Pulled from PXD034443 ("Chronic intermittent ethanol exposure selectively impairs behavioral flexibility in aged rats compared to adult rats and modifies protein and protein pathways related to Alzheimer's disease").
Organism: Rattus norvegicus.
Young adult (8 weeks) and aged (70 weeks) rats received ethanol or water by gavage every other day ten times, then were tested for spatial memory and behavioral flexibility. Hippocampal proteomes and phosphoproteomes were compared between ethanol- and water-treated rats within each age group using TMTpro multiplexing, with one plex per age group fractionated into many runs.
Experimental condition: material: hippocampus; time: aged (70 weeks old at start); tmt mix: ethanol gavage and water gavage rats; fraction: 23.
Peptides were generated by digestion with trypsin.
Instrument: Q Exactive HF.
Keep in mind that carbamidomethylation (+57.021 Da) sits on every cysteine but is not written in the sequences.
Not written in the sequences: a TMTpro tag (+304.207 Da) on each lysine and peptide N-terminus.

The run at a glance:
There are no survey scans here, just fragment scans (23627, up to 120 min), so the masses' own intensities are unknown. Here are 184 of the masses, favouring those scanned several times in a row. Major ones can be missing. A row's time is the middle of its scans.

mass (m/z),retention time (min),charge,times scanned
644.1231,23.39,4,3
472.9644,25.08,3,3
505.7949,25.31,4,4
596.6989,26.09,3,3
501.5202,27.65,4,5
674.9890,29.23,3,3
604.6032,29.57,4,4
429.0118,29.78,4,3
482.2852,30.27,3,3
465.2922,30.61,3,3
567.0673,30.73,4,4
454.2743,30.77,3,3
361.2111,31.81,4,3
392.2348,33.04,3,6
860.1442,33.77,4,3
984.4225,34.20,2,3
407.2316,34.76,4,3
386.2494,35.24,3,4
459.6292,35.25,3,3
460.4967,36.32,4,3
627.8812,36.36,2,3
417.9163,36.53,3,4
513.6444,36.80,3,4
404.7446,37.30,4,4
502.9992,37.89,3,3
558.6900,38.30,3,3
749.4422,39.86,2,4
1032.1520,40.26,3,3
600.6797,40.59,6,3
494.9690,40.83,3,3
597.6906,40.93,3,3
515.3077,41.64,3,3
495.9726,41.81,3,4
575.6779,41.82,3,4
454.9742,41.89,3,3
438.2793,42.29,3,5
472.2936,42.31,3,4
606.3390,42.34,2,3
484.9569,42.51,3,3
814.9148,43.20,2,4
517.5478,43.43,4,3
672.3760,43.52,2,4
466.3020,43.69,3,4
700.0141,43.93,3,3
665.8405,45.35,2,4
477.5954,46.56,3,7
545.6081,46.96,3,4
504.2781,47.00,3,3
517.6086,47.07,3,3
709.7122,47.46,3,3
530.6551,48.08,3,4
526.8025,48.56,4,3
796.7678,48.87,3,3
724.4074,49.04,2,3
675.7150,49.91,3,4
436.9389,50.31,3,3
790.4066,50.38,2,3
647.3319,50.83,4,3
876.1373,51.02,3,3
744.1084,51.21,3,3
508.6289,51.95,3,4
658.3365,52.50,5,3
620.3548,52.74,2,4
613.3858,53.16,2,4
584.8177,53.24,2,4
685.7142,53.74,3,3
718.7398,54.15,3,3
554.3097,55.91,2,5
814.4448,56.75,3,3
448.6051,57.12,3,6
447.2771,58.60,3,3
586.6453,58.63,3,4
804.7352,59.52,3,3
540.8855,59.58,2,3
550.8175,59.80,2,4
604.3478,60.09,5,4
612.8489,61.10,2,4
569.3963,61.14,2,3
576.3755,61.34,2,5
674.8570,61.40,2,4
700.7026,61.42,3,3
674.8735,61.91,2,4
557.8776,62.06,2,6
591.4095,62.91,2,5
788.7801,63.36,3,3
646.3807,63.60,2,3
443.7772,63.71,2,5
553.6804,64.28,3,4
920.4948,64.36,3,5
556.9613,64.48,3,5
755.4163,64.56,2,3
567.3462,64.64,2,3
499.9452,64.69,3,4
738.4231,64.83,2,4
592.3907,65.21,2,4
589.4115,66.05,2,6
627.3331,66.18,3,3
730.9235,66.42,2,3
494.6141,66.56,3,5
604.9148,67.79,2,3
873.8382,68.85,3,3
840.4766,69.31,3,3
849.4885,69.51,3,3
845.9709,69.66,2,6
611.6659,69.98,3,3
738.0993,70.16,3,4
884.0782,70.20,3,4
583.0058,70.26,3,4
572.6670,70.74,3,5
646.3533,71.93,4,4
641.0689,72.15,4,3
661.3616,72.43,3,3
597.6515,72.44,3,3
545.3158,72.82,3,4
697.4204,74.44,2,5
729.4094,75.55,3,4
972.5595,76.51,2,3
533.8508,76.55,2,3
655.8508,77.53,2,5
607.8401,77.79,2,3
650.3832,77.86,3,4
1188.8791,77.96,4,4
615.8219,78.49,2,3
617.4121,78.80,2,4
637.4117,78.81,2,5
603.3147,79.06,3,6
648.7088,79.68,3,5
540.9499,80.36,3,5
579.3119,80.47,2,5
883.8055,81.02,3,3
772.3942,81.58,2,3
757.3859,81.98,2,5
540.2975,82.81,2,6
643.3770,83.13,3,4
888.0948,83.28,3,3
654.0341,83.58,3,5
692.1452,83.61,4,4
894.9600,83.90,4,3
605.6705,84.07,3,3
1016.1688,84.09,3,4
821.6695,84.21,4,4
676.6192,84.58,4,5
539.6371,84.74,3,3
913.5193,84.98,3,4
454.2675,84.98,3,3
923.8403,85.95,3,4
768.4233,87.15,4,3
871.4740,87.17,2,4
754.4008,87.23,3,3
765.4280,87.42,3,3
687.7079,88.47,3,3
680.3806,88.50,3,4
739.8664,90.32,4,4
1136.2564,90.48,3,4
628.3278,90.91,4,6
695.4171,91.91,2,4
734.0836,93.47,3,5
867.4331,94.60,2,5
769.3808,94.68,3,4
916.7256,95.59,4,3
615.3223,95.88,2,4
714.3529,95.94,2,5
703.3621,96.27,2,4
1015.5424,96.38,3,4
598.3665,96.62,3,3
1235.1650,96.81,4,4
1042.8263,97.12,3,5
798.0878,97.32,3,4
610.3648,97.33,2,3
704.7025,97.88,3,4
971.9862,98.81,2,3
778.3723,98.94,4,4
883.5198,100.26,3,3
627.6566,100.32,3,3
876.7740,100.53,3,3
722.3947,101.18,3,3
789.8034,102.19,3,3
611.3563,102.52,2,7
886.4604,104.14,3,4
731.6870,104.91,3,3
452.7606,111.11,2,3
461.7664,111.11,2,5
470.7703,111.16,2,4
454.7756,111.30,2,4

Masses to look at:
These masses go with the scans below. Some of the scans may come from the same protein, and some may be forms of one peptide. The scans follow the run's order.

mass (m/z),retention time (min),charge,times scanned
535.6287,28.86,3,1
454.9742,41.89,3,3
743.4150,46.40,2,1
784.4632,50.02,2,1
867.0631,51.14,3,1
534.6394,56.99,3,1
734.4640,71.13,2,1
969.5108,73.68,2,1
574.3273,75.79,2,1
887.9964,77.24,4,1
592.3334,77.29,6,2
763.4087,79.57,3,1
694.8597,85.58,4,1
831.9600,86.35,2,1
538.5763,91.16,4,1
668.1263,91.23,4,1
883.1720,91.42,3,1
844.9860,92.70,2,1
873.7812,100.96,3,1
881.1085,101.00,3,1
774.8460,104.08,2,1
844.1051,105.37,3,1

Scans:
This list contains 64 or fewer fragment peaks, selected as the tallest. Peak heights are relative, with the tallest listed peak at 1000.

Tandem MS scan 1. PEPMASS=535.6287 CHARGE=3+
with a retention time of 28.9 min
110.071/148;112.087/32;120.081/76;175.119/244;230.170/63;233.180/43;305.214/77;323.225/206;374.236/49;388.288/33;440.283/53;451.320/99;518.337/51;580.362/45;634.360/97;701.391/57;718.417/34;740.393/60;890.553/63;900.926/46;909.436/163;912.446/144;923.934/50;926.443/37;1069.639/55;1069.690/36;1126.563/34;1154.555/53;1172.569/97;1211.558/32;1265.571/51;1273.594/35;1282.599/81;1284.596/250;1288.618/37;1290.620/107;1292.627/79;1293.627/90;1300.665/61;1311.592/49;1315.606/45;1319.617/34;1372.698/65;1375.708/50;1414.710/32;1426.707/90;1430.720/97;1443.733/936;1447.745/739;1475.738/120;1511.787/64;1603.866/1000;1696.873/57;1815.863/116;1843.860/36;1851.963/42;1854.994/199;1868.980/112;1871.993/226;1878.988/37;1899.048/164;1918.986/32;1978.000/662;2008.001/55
Candidate sequences:
1. RQEFCEK | 90%
Matched peaks: [(112.09, "imm(R-NH3)"), (120.08, "imm(F)"), (305.21, "tag ion"), (451.32, "y1+"), (580.36, "y2+"), (701.39, "b3-NH3+"), (718.42, "b3+"), (740.39, "y3+"), (1126.56, "a6+"), (1154.56, "b6+")]

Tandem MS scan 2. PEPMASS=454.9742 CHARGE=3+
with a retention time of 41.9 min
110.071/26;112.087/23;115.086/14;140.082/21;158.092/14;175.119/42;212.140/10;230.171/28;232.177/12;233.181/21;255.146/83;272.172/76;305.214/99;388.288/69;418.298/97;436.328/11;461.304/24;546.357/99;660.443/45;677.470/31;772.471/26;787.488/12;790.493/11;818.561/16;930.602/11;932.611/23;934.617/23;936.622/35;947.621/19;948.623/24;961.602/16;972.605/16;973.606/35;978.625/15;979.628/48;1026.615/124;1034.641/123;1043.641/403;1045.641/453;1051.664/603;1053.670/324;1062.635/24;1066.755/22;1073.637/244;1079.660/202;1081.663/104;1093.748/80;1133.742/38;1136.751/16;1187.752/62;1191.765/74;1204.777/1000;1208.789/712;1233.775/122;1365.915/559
Candidate sequences: unassigned

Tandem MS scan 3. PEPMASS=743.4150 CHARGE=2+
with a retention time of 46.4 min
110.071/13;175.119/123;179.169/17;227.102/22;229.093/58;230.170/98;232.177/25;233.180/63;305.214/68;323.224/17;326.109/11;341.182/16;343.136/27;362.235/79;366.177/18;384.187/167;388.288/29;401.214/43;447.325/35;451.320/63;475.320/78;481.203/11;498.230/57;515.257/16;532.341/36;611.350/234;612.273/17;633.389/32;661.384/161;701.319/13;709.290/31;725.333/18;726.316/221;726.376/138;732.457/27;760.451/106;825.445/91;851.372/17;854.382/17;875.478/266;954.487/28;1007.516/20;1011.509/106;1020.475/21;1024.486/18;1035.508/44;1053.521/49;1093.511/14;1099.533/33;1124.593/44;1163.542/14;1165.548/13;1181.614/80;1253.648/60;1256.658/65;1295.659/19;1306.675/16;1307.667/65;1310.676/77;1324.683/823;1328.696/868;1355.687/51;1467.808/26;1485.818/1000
Candidate sequences:
1. GLGEVDCK | 99%
Matched peaks: [(305.21, "tag ion"), (362.24, "b1+"), (447.33, "a2+"), (451.32, "y1+"), (475.32, "b2+"), (532.34, "b3+"), (611.35, "y2+"), (633.39, "a4+"), (661.38, "b4+"), (726.38, "y3+"), (732.46, "a5+"), (760.45, "b5+"), (825.45, "y4+"), (875.48, "b6+"), (954.49, "y5+"), (1007.52, "a7+"), (1011.51, "y6+"), (1035.51, "b7+"), (1124.59, "y7+"), (1485.82, "precursor+")]

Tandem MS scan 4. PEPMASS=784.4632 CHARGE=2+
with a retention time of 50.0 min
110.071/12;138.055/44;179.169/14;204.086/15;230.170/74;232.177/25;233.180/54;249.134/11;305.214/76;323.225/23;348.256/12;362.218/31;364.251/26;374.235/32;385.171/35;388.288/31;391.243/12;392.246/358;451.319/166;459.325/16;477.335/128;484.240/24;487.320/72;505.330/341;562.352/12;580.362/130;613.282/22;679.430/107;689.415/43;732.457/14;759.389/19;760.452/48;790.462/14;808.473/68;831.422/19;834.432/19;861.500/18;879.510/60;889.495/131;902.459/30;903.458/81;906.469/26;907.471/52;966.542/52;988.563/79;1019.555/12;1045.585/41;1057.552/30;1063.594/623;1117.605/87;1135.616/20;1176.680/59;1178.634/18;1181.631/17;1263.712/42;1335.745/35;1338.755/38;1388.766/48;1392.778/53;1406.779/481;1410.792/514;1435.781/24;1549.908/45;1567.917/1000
Candidate sequences:
1. SIPSAEVEK | 99%
Matched peaks: [(305.21, "tag ion"), (364.25, "a1+"), (385.17, "int PSAE"), (392.25, "b1+"), (451.32, "y1+"), (477.34, "a2+"), (484.24, "int PSAEV"), (487.32, "b2-H2O+"), (505.33, "b2+"), (562.35, "y2-H2O+"), (580.36, "y2+"), (613.28, "int PSAEVE"), (679.43, "y3+"), (689.42, "b4+"), (732.46, "a5+"), (760.45, "b5+"), (790.46, "y4-H2O+"), (808.47, "y4+"), (861.50, "y5-H2O+"), (879.51, "y5+"), (889.50, "b6+"), (966.54, "y6+"), (988.56, "b7+"), (1045.59, "y7-H2O+"), (1063.59, "y7+"), (1117.61, "b8+"), (1176.68, "y8+"), (1567.92, "precursor+")]

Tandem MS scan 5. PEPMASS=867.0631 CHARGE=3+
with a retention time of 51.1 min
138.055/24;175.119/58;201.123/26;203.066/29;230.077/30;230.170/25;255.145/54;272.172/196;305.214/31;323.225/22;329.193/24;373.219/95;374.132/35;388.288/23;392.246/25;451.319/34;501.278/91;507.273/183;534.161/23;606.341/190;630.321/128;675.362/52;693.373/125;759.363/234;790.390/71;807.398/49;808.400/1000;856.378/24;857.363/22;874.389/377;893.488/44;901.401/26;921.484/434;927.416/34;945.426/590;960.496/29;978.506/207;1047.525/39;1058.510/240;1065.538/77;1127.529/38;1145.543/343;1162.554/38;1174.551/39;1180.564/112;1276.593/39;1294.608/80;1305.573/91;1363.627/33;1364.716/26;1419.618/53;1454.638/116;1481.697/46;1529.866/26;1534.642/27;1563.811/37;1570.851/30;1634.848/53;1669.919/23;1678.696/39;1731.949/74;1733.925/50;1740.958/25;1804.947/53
Candidate sequences:
1. SDVSDIGSDNCSLADEEQTPR | 99%
Matched peaks: [(175.12, "y1+"), (201.12, "int SL"), (203.07, "int SD"), (230.08, "int DN"), (255.15, "y2-NH3+"), (272.17, "y2+"), (305.21, "tag ion"), (373.22, "y3+"), (374.13, "int GSDN"), (392.25, "b1+"), (501.28, "y4+"), (507.27, "b2+"), (606.34, "b3+"), (630.32, "y5+"), (675.36, "b4-H2O+"), (693.37, "b4+"), (759.36, "y6+"), (790.39, "b5-H2O+"), (808.40, "b5+"), (856.38, "y7-H2O+"), (857.36, "y7-NH3+"), (874.39, "y7+"), (893.49, "a6+"), (921.48, "b6+"), (927.42, "y8-H2O+"), (945.43, "y8+"), (960.50, "b7-H2O+"), (978.51, "b7+"), (1047.53, "b8-H2O+"), (1058.51, "y9+"), (1065.54, "b8+"), (1127.53, "y10-H2O+"), (1145.54, "y10+"), (1162.55, "b9-H2O+"), (1180.56, "b9+"), (1276.59, "b10-H2O+"), (1294.61, "b10+"), (1305.57, "y11+"), (1419.62, "y12+"), (1454.64, "b11+"), (1534.64, "y13+"), (1678.70, "y15+")]

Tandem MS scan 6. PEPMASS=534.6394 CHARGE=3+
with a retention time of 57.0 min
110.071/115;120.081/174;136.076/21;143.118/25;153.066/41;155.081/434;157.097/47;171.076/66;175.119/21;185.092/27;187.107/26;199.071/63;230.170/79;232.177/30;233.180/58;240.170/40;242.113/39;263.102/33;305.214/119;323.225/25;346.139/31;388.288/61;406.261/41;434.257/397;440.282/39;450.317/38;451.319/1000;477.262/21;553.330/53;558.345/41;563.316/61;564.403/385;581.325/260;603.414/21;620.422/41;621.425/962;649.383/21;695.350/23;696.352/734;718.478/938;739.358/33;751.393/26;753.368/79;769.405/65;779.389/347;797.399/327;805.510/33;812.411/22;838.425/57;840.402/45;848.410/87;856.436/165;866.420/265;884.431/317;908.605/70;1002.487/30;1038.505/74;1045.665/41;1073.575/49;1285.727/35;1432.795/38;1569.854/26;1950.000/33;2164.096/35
Candidate sequences:
1. EFDTSPGLK | 99%
Matched peaks: [(120.08, "imm(F)"), (155.08, "int PG"), (157.10, "int SP-CO"), (185.09, "int SP"), (242.11, "int SPG"), (263.10, "int FD"), (305.21, "tag ion"), (406.26, "a1+"), (434.26, "b1+"), (451.32, "y1+"), (553.33, "a2+"), (563.32, "b2-H2O+"), (564.40, "y2+"), (581.33, "b2+"), (603.41, "y3-H2O+"), (621.43, "y3+"), (696.35, "b3+"), (718.48, "y4+"), (769.41, "a4+"), (779.39, "b4-H2O+"), (797.40, "b4+"), (805.51, "y5+"), (856.44, "a5+"), (866.42, "b5-H2O+"), (884.43, "b5+"), (1038.51, "b7+")]

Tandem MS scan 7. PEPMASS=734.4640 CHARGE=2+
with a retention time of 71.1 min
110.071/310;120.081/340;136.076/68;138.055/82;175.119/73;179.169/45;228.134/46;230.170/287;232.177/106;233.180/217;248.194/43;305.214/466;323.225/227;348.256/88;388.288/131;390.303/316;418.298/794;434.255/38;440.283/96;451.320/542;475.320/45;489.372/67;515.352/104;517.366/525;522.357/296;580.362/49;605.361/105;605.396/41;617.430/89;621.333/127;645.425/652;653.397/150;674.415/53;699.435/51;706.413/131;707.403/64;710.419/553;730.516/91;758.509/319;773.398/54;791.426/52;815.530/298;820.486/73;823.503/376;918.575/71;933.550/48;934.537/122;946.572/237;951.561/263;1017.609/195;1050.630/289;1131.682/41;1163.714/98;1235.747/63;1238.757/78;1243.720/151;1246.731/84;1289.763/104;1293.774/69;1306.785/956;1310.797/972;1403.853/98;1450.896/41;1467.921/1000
Candidate sequences:
1. LVQLGMAK | 99%
Matched peaks: [(228.13, "int VQ"), (305.21, "tag ion"), (390.30, "a1+"), (418.30, "b1+"), (451.32, "y1+"), (489.37, "a2+"), (517.37, "b2+"), (522.36, "y2+"), (617.43, "a3+"), (645.43, "b3+"), (653.40, "y3+"), (710.42, "y4+"), (730.52, "a4+"), (758.51, "b4+"), (815.53, "b5+"), (823.50, "y5+"), (918.58, "a6+"), (934.54, "y6-NH3+"), (946.57, "b6+"), (951.56, "y6+"), (1017.61, "b7+"), (1050.63, "y7+"), (1467.92, "precursor+")]

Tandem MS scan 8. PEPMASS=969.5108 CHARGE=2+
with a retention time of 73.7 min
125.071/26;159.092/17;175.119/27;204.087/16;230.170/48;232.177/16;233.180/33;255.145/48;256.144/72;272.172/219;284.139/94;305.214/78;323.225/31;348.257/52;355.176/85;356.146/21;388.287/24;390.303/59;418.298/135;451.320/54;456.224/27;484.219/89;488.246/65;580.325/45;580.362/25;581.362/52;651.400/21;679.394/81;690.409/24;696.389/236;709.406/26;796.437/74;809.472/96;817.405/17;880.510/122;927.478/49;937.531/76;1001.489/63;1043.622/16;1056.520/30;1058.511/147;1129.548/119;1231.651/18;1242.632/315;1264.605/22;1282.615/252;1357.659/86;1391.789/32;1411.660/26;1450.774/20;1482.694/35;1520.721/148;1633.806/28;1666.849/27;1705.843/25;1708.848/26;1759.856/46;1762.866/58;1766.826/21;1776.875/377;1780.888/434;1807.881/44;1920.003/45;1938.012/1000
Candidate sequences:
1. LYDLAGPSSLESEPR | 99%
Matched peaks: [(175.12, "y1+"), (255.15, "y2-NH3+"), (272.17, "y2+"), (305.21, "tag ion"), (390.30, "a1+"), (418.30, "b1+"), (488.25, "y4+"), (581.36, "b2+"), (696.39, "b3+"), (809.47, "b4+"), (817.41, "y7+"), (880.51, "b5+"), (937.53, "b6+"), (1001.49, "y9+"), (1058.51, "y10+"), (1129.55, "y11+"), (1242.63, "y12+"), (1357.66, "y13+"), (1450.77, "b11+"), (1520.72, "y14+"), (1666.85, "b13+"), (1938.01, "precursor+")]

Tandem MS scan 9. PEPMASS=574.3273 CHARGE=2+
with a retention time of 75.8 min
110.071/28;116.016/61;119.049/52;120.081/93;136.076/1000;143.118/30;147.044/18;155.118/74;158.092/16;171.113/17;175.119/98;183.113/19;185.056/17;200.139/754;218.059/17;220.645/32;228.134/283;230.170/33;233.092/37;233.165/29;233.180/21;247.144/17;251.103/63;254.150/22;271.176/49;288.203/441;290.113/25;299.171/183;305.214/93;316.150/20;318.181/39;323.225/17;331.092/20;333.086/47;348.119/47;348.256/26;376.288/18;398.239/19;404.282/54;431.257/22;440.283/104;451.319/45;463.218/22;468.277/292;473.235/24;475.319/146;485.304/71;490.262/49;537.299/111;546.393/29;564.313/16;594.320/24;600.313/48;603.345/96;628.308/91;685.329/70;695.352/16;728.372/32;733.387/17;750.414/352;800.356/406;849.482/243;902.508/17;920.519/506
Candidate sequences: unidentified

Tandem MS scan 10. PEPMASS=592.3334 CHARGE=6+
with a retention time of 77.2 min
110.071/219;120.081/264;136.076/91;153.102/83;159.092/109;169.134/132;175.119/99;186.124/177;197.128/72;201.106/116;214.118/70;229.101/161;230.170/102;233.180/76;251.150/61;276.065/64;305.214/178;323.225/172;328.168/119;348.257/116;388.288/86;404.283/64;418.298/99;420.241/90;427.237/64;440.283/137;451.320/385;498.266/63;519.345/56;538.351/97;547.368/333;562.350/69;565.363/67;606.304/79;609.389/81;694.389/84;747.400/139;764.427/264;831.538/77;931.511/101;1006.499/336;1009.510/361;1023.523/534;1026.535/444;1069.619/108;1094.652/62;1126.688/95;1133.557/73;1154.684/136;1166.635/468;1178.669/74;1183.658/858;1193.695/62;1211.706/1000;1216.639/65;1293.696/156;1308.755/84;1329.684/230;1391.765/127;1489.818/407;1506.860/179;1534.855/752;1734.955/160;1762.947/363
Candidate sequences:
1. VGTLRPPEGPPEPMVVVPVDVEKEDVR | 99%
Matched peaks: [(175.12, "y1+"), (305.21, "tag ion"), (328.17, "int PMV"), (404.28, "b1+"), (427.24, "int PMVV"), (562.35, "b3+"), (831.54, "b5+"), (931.51, "b15++"), (1126.69, "a8+"), (1154.68, "b8+"), (1178.67, "y7+"), (1183.66, "precursor+++"), (1193.70, "b9-H2O+"), (1211.71, "b9+"), (1293.70, "y8+"), (1308.76, "b10+"), (1489.82, "y10+"), (1506.86, "a12+"), (1534.86, "b12+"), (1734.96, "a14+"), (1762.95, "b14+")]

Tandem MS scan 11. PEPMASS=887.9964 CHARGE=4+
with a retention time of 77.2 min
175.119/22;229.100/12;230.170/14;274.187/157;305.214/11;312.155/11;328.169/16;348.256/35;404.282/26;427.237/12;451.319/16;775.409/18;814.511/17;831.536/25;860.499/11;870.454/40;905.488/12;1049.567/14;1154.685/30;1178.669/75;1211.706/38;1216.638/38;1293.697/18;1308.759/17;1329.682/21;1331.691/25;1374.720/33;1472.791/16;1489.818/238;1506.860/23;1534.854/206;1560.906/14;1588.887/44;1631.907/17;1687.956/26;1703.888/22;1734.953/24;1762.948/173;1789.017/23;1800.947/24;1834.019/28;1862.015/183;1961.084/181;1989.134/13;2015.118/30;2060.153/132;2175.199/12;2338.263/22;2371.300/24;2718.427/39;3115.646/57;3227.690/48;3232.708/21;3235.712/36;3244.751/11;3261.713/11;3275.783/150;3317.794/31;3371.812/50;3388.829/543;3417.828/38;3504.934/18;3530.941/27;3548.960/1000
Same neutral mass as scan 10, at another charge and at about the same time. Shared peaks include that scan's b9+, b10+, b12+, b14+, y1+, y7+, y8+ and y10+.
Candidate sequences:
1. VGTLRPPEGPPEPMVVVPVDVEKEDVR | 99%
Matched peaks: [(175.12, "y1+"), (229.10, "int PM"), (274.19, "y2+"), (305.21, "tag ion"), (312.16, "int PVD"), (328.17, "int PMV"), (404.28, "b1+"), (427.24, "int PMVV"), (814.51, "b5-NH3+"), (831.54, "b5+"), (1154.69, "b8+"), (1178.67, "y7+"), (1211.71, "b9+"), (1293.70, "y8+"), (1308.76, "b10+"), (1472.79, "y10-NH3+"), (1489.82, "y10+"), (1506.86, "a12+"), (1534.85, "b12+"), (1588.89, "y11+"), (1631.91, "b13+"), (1687.96, "y12+"), (1734.95, "a14+"), (1762.95, "b14+"), (1834.02, "a15+"), (1862.02, "b15+"), (1961.08, "b16+"), (2015.12, "y15+"), (2060.15, "b17+"), (2338.26, "y18+"), (2371.30, "b20+"), (2718.43, "y22+"), (3275.78, "b25+"), (3548.96, "precursor+")]

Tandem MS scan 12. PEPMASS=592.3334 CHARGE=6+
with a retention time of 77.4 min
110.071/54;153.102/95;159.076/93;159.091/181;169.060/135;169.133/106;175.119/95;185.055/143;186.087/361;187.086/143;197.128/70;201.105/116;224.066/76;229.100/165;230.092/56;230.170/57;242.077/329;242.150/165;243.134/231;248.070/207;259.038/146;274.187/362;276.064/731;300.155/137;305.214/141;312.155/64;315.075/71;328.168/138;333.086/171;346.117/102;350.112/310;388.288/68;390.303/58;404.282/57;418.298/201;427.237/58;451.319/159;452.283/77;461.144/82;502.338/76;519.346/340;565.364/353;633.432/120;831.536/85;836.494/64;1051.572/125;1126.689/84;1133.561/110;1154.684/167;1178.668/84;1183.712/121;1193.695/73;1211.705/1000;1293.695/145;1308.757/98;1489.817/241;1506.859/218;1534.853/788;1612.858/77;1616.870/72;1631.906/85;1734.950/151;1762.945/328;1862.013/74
The same precursor as scan 10 and at about the same time. Shared peaks include that scan's b9+, b10+, b12+, b14+, y1+, y7+, y8+ and y10+.
Candidate sequences:
1. VGTLRPPEGPPEPMVVVPVDVEKEDVR | 99%
Matched peaks: [(175.12, "y1+"), (274.19, "y2+"), (305.21, "tag ion"), (312.16, "int PVD"), (328.17, "int PMV"), (404.28, "b1+"), (427.24, "int PMVV"), (831.54, "b5+"), (1126.69, "a8+"), (1154.68, "b8+"), (1178.67, "y7+"), (1183.71, "a9+"), (1193.70, "b9-H2O+"), (1211.71, "b9+"), (1293.70, "y8+"), (1308.76, "b10+"), (1489.82, "y10+"), (1506.86, "a12+"), (1534.85, "b12+"), (1631.91, "b13+"), (1734.95, "a14+"), (1762.95, "b14+"), (1862.01, "b15+")]

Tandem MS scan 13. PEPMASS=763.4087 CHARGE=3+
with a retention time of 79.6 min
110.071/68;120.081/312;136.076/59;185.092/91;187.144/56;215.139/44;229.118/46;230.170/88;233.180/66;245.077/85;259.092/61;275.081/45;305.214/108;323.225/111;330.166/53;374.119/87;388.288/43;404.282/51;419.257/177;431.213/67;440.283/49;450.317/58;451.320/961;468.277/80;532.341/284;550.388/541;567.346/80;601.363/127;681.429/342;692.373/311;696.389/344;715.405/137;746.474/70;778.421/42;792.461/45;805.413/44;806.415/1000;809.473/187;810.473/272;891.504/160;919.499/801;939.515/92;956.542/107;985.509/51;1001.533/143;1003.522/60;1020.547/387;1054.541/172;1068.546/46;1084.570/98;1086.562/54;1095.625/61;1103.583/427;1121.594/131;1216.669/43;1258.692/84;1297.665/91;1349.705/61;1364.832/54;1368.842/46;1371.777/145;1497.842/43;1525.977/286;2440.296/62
Candidate sequences:
1. NICNITTLDEEMVK | 99%
Matched peaks: [(187.14, "int IT-CO"), (215.14, "int IT"), (229.12, "int LD"), (245.08, "int DE"), (259.09, "int EE"), (275.08, "int CN"), (305.21, "tag ion"), (330.17, "int TLD"), (374.12, "int DEE"), (419.26, "b1+"), (431.21, "int TTLD"), (451.32, "y1+"), (532.34, "b2+"), (550.39, "y2+"), (681.43, "y3+"), (692.37, "b3+"), (778.42, "a4+"), (792.46, "y4-H2O+"), (806.42, "b4+"), (810.47, "y4+"), (891.50, "a5+"), (919.50, "b5+"), (939.52, "y5+"), (1003.52, "b6-NH3+"), (1020.55, "b6+"), (1054.54, "y6+"), (1103.58, "b7-H2O+"), (1121.59, "b7+"), (1216.67, "b8-H2O+"), (1349.71, "b9+")]

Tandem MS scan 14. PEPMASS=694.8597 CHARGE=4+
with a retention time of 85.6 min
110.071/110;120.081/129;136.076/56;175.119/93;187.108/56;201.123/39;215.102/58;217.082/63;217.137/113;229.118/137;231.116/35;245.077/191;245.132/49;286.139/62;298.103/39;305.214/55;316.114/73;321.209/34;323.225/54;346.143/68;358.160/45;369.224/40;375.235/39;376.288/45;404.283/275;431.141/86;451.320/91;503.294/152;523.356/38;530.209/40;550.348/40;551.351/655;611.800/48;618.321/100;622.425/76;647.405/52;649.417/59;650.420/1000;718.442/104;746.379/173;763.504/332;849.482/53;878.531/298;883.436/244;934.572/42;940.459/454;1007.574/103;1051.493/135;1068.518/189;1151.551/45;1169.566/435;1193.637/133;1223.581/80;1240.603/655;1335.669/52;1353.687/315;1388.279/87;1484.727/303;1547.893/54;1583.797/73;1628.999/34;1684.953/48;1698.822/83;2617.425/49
Candidate sequences:
1. VFVLDEADVMIATQGHQDQSIR | 99%
Matched peaks: [(110.07, "imm(H)"), (120.08, "imm(F)"), (175.12, "y1+"), (187.11, "int DV-CO"), (201.12, "int SI"), (215.10, "int DV"), (217.08, "int DE-CO"), (217.14, "int MI-CO"), (229.12, "int LD"), (231.12, "int VM"), (245.08, "int DE"), (245.13, "int MI"), (286.14, "int ADV"), (298.10, "int DEA-H2O"), (305.21, "tag ion"), (316.11, "int DEA"), (346.14, "int DVM"), (358.16, "int LDE"), (375.24, "y3+"), (376.29, "a1+"), (404.28, "b1+"), (431.14, "int DEAD"), (503.29, "y4+"), (523.36, "a2+"), (551.35, "b2+"), (611.80, "y11-H2O++"), (618.32, "y5+"), (622.43, "a3+"), (650.42, "b3+"), (746.38, "y6+"), (763.50, "b4+"), (878.53, "b5+"), (883.44, "y7+"), (940.46, "y8+"), (1007.57, "b6+"), (1051.49, "y9-NH3+"), (1068.52, "y9+"), (1151.55, "y10-H2O+"), (1169.57, "y10+"), (1193.64, "b8+"), (1223.58, "y11-NH3+"), (1240.60, "y11+"), (1335.67, "y12-H2O+"), (1353.69, "y12+"), (1484.73, "y13+"), (1583.80, "y14+"), (1698.82, "y15+")]

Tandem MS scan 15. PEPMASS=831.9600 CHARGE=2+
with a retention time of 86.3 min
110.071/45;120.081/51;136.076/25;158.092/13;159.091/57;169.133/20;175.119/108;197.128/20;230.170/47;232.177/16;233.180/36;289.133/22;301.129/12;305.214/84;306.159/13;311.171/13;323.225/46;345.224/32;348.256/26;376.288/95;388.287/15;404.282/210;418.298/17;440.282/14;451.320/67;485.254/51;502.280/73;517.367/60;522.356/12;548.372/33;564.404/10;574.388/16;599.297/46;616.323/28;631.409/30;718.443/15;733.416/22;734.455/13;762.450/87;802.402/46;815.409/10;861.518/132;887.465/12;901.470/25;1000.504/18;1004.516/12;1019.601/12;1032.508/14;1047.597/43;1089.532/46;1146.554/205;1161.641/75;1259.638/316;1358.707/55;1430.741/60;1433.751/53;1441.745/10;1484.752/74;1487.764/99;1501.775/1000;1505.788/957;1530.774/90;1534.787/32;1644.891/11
Candidate sequences:
1. VIGGMVWNPVMR | 99%
Matched peaks: [(158.09, "y1-NH3+"), (159.09, "imm(W)"), (175.12, "y1+"), (289.13, "y2-NH3+"), (305.21, "tag ion"), (306.16, "y2+"), (311.17, "int NPV"), (376.29, "a1+"), (404.28, "b1+"), (485.25, "y4-NH3+"), (502.28, "y4+"), (517.37, "b2+"), (574.39, "b3+"), (599.30, "y5-NH3+"), (616.32, "y5+"), (631.41, "b4+"), (734.46, "a5+"), (762.45, "b5+"), (802.40, "y6+"), (861.52, "b6+"), (901.47, "y7+"), (1019.60, "a7+"), (1032.51, "y8+"), (1047.60, "b7+"), (1089.53, "y9+"), (1146.55, "y10+"), (1161.64, "b8+"), (1259.64, "y11+")]

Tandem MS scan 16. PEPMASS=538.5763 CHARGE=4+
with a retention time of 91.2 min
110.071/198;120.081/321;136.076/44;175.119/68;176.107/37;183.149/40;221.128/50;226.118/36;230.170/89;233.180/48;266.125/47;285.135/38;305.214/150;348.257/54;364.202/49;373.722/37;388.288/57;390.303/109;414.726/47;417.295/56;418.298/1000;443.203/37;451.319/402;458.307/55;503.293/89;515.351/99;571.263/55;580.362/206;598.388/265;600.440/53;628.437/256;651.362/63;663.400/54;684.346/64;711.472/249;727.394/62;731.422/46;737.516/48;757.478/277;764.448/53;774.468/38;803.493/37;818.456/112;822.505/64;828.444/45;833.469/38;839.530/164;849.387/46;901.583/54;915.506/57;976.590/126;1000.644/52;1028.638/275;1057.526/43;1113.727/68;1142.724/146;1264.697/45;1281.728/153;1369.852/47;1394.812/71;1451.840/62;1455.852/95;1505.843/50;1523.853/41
Candidate sequences:
1. LPLELGTFHQLFK | 99%
Matched peaks: [(110.07, "imm(H)"), (120.08, "imm(F)"), (266.13, "int HQ"), (285.14, "int FH"), (305.21, "tag ion"), (390.30, "a1+"), (418.30, "b1+"), (443.20, "int GTFH"), (451.32, "y1+"), (515.35, "b2+"), (598.39, "y2+"), (600.44, "a3+"), (628.44, "b3+"), (711.47, "y3+"), (757.48, "b4+"), (822.51, "y4-NH3+"), (839.53, "y4+"), (976.59, "y5+"), (1028.64, "b7+"), (1264.70, "y8-NH3+"), (1281.73, "y8+"), (1394.81, "y9+"), (1505.84, "y10-H2O+"), (1523.85, "y10+")]

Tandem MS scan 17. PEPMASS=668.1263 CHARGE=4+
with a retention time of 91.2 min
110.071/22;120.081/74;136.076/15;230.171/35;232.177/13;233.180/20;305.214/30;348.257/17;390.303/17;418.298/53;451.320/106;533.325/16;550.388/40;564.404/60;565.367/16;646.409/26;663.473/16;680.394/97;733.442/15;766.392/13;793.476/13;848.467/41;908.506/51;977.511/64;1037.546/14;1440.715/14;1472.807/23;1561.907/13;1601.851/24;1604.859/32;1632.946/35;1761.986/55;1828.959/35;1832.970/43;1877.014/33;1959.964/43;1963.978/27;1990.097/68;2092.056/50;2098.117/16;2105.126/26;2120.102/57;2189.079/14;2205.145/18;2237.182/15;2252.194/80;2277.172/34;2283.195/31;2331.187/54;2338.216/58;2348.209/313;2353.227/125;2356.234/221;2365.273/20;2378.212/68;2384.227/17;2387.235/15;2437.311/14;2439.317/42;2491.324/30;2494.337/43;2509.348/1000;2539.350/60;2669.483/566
Candidate sequences:
1. IFDIDEAEEAIKDVK with a sodium ion in place of a proton (+21.982 Da) (unlocalised) | 90%
Matched peaks: [(120.08, "imm(F)"), (305.21, "tag ion"), (390.30, "a1+"), (418.30, "b1+"), (451.32, "y1+"), (550.39, "y2+"), (565.37, "b2+"), (680.39, "b3+"), (793.48, "b4+"), (908.51, "b5+"), (1037.55, "b6+"), (1561.91, "y8+"), (1632.95, "y9+"), (1761.99, "y10+"), (1877.01, "y11+"), (1990.10, "y12+"), (2105.13, "y13+"), (2120.10, "b13+"), (2252.19, "y14+"), (2669.48, "precursor+")]

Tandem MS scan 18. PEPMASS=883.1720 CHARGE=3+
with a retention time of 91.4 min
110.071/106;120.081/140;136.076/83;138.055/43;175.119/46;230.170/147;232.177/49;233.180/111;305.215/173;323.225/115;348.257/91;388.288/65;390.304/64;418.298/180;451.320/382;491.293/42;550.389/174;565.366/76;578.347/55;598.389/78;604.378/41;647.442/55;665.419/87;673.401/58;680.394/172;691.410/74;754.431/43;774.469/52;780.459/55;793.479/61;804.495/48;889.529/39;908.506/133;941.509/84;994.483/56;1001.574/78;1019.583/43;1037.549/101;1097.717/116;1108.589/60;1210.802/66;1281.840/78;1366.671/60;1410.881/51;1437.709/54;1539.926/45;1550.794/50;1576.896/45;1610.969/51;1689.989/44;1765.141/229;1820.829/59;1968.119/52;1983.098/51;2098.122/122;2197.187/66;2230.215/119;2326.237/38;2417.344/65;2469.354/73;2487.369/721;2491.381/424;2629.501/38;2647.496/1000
Compared with scan 17, this peptide measures about 21.98 Da lighter. Recurring here: that scan's b1+, b2+, b3+, b4+, b5+, b6+, y1+ and y2+. Moved by the same mass: scan 17's b13+ to 2098.12, y8+ to 1539.93, y9+ to 1610.97, y12+ to 1968.12, y14+ to 2230.22.
Candidate sequences:
1. IFDIDEAEEAIKDVK | 99%
Matched peaks: [(120.08, "imm(F)"), (305.22, "tag ion"), (390.30, "a1+"), (418.30, "b1+"), (451.32, "y1+"), (550.39, "y2+"), (565.37, "b2+"), (665.42, "y3+"), (680.39, "b3+"), (793.48, "b4+"), (908.51, "b5+"), (1037.55, "b6+"), (1097.72, "y4+"), (1108.59, "b7+"), (1210.80, "y5+"), (1281.84, "y6+"), (1366.67, "b9+"), (1410.88, "y7+"), (1437.71, "b10+"), (1539.93, "y8+"), (1550.79, "b11+"), (1610.97, "y9+"), (1968.12, "y12+"), (1983.10, "b12+"), (2098.12, "b13+"), (2197.19, "b14+"), (2230.22, "y14+"), (2647.50, "precursor+")]

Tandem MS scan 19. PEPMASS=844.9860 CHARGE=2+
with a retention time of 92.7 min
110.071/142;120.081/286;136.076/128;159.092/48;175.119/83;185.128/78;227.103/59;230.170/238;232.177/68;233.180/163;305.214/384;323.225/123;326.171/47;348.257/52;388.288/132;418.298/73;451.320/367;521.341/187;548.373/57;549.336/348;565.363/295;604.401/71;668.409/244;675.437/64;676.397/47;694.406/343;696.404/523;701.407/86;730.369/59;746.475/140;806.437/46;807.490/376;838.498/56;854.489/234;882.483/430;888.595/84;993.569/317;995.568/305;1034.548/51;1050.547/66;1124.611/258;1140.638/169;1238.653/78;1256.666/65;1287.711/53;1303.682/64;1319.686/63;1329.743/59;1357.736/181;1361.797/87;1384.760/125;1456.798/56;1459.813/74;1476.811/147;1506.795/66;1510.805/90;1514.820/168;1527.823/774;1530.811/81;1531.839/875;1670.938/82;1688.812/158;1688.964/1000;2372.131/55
Candidate sequences:
1. PFFWLENK | 99%
Matched peaks: [(120.08, "imm(F)"), (159.09, "imm(W)"), (305.21, "tag ion"), (451.32, "y1+"), (521.34, "a2+"), (549.34, "b2+"), (565.36, "y2+"), (668.41, "a3+"), (676.40, "y3-H2O+"), (694.41, "y3+"), (696.40, "b3+"), (807.49, "y4+"), (854.49, "a4+"), (882.48, "b4+"), (993.57, "y5+"), (995.57, "b5+"), (1124.61, "b6+"), (1140.64, "y6+"), (1238.65, "b7+"), (1287.71, "y7+"), (1688.96, "precursor+")]

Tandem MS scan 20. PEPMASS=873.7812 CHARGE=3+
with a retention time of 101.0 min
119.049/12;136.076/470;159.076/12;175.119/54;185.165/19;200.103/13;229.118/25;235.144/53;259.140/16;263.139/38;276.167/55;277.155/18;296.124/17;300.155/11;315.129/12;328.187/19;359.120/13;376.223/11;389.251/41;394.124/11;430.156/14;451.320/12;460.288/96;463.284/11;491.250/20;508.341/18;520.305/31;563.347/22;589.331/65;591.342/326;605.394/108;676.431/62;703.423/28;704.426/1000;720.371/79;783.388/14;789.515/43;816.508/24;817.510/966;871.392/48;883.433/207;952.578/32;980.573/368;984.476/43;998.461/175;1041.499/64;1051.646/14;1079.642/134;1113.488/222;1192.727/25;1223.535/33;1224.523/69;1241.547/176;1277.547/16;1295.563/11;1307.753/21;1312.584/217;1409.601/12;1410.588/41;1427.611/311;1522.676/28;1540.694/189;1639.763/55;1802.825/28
Candidate sequences:
1. GTGALIYVIDAQDDYMEALTR | 99%
Matched peaks: [(136.08, "imm(Y)"), (159.08, "int TG"), (175.12, "y1+"), (200.10, "int AQ"), (229.12, "int ID"), (235.14, "int YV-CO"), (259.14, "y2-NH3+"), (263.14, "int YV"), (276.17, "y2+"), (277.16, "int IY"), (300.16, "int IDA"), (315.13, "int DAQ"), (328.19, "int VID"), (359.12, "int QDD"), (376.22, "int IYV"), (389.25, "y3+"), (394.12, "int DDY"), (430.16, "int DAQD"), (460.29, "y4+"), (463.28, "b2+"), (491.25, "int YVID"), (520.31, "b3+"), (563.35, "a4+"), (589.33, "y5+"), (591.34, "b4+"), (676.43, "a5+"), (704.43, "b5+"), (720.37, "y6+"), (789.52, "a6+"), (817.51, "b6+"), (883.43, "y7+"), (952.58, "a7+"), (980.57, "b7+"), (998.46, "y8+"), (1051.65, "a8+"), (1079.64, "b8+"), (1113.49, "y9+"), (1192.73, "b9+"), (1223.54, "y10-H2O+"), (1224.52, "y10-NH3+"), (1241.55, "y10+"), (1295.56, "y11-NH3+"), (1307.75, "b10+"), (1312.58, "y11+"), (1409.60, "y12-H2O+"), (1410.59, "y12-NH3+"), (1427.61, "y12+"), (1522.68, "y13-H2O+"), (1540.69, "y13+"), (1639.76, "y14+"), (1802.83, "y15+")]

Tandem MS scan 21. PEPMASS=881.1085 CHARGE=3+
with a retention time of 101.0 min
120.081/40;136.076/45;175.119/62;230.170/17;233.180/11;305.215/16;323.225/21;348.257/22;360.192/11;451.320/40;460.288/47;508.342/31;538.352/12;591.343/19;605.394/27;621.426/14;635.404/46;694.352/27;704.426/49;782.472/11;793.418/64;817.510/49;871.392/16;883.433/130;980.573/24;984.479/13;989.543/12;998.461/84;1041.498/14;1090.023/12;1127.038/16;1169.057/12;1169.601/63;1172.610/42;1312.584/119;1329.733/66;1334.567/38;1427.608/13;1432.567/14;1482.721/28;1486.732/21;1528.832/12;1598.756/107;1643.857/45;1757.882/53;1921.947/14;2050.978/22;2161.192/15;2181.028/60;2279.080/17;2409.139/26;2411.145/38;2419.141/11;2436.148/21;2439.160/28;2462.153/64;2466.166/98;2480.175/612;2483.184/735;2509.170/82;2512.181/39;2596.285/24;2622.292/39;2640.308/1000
Compared with scan 20, this peptide measures about 21.98 Da heavier. Recurring here: scan 20's b5+, b6+, b7+, y1+, y4+, y7+, y8+ and y11+. Shifted by that mass: that scan's b10+ to 1329.73.
Candidate sequences:
1. GTGALIYVIDAQDDYMEALTR with a sodium ion in place of a proton (+21.982 Da); the site is not settled | 90%
Matched peaks: [(136.08, "imm(Y)"), (175.12, "y1+"), (305.22, "tag ion"), (460.29, "y4+"), (591.34, "b4+"), (704.43, "b5+"), (817.51, "b6+"), (883.43, "y7+"), (980.57, "b7+"), (998.46, "y8+"), (1090.02, "y19++"), (1312.58, "y11+"), (1329.73, "b10+"), (1432.57, "y12-NH3+"), (1528.83, "b12+"), (1643.86, "b13+"), (1921.95, "b15+"), (2050.98, "y17+")]

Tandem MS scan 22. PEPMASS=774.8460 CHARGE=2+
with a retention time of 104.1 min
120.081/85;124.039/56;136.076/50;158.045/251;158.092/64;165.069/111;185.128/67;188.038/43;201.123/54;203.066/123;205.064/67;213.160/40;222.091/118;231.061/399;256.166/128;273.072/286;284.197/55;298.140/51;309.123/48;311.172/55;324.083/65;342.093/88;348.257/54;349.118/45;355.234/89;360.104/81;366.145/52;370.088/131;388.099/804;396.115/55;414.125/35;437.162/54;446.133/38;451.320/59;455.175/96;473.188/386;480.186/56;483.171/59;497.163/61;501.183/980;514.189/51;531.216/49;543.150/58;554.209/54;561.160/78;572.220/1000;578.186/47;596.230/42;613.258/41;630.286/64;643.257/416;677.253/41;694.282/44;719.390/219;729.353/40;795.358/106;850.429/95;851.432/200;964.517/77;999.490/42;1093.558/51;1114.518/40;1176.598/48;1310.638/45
Candidate sequences: unassigned

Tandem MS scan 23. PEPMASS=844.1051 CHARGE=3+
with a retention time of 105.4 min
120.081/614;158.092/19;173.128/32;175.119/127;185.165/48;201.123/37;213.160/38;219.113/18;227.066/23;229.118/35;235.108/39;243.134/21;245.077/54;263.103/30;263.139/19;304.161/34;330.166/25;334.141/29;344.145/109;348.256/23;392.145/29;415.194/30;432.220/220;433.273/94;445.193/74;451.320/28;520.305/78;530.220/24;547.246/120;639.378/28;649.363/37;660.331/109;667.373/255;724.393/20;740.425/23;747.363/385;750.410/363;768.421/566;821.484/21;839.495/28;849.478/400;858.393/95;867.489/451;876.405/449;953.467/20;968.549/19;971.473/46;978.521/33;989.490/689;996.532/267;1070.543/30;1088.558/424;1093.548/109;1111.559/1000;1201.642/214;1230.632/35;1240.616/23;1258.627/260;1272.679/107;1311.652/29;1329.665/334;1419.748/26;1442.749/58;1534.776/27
Candidate sequences:
1. QSFTVEDFALVLESIDQER | 99%
Matched peaks: [(120.08, "imm(F)"), (158.09, "y1-NH3+"), (173.13, "int TV-CO"), (175.12, "y1+"), (185.17, "int LV-CO"), (201.12, "int TV"), (213.16, "int LV"), (219.11, "int FA"), (227.07, "int ED-H2O"), (229.12, "int VE"), (235.11, "int SF"), (243.13, "int LE"), (245.08, "int ED"), (263.10, "int DF"), (304.16, "y2+"), (330.17, "int TVE"), (334.14, "int DFA"), (344.15, "int VED"), (392.15, "int EDF"), (415.19, "y3-NH3+"), (432.22, "y3+"), (433.27, "b1+"), (445.19, "int TVED"), (520.31, "b2+"), (530.22, "y4-NH3+"), (547.25, "y4+"), (639.38, "a3+"), (649.36, "b3-H2O+"), (660.33, "y5+"), (667.37, "b3+"), (740.43, "a4+"), (747.36, "y6+"), (750.41, "b4-H2O+"), (768.42, "b4+"), (839.50, "a5+"), (849.48, "b5-H2O+"), (858.39, "y7-H2O+"), (867.49, "b5+"), (876.41, "y7+"), (971.47, "y8-H2O+"), (978.52, "b6-H2O+"), (989.49, "y8+"), (996.53, "b6+"), (1070.54, "y9-H2O+"), (1088.56, "y9+"), (1093.55, "b7-H2O+"), (1111.56, "b7+"), (1201.64, "y10+"), (1230.63, "a8+"), (1240.62, "b8-H2O+"), (1258.63, "b8+"), (1272.68, "y11+"), (1311.65, "b9-H2O+"), (1329.67, "b9+"), (1419.75, "y12+"), (1442.75, "b10+"), (1534.78, "y13+")]

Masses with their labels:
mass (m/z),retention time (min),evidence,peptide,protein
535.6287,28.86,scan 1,RQEFCEK,Sacs
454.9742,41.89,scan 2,unknown,-
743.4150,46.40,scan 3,GLGEVDCK,Arfgef3
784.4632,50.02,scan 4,SIPSAEVEK,Sacs
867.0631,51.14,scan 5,SDVSDIGSDNCSLADEEQTPR,Arfgef3
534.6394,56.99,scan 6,EFDTSPGLK,Arfgef3
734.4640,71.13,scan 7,LVQLGMAK,Sacs
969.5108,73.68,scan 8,LYDLAGPSSLESEPR,Arfgef3
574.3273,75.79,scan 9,unknown,-
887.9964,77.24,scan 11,VGTLRPPEGPPEPMVVVPVDVEKEDVR,Ptk2b
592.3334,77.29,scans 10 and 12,VGTLRPPEGPPEPMVVVPVDVEKEDVR,Ptk2b
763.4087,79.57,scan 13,NICNITTLDEEMVK,Sacs
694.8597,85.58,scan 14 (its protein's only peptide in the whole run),VFVLDEADVMIATQGHQDQSIR,Ddx19a (rests on one peptide)
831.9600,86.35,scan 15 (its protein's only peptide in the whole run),VIGGMVWNPVMR,Ptpn3 (rests on one peptide)
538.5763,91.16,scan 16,LPLELGTFHQLFK,Sacs
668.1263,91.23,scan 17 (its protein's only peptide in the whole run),IFDIDEAEEAIKDVK with a sodium ion in place of a proton (+21.982 Da); the site is not settled,Eif2s2 (rests on one peptide)
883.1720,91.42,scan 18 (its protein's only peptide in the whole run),IFDIDEAEEAIKDVK,Eif2s2 (rests on one peptide)
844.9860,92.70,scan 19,PFFWLENK,Ptk2b
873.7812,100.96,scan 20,GTGALIYVIDAQDDYMEALTR,Rragc
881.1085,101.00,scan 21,GTGALIYVIDAQDDYMEALTR + a sodium ion in place of a proton (+21.982 Da) (site open),Rragc
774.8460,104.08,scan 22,unknown,-
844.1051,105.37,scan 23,QSFTVEDFALVLESIDQER,Sacs

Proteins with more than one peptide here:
- Scans 1, 4, 7, 13, 16 and 23: 6 peptides of Sacsin (Sacs, D4A1D3). These scans cover residues 2158-2165, 2403-2421, 2450-2456, 3445-3453, 3764-3777 and 3838-3850 of its 4590 residues.
- Scans 3, 5, 6 and 8: 4 peptides of ARFGEF family member 3 (Arfgef3, A0A8I5ZMK5). These scans cover residues 376-390, 621-641, 1360-1367 and 1779-1787 of its 2171 residues.
- Scans 10, 11, 12 and 19: 2 peptides of Protein-tyrosine kinase 2-beta (Ptk2b, P70600). These scans cover residues 13-39 and 625-632 of its 1009 residues.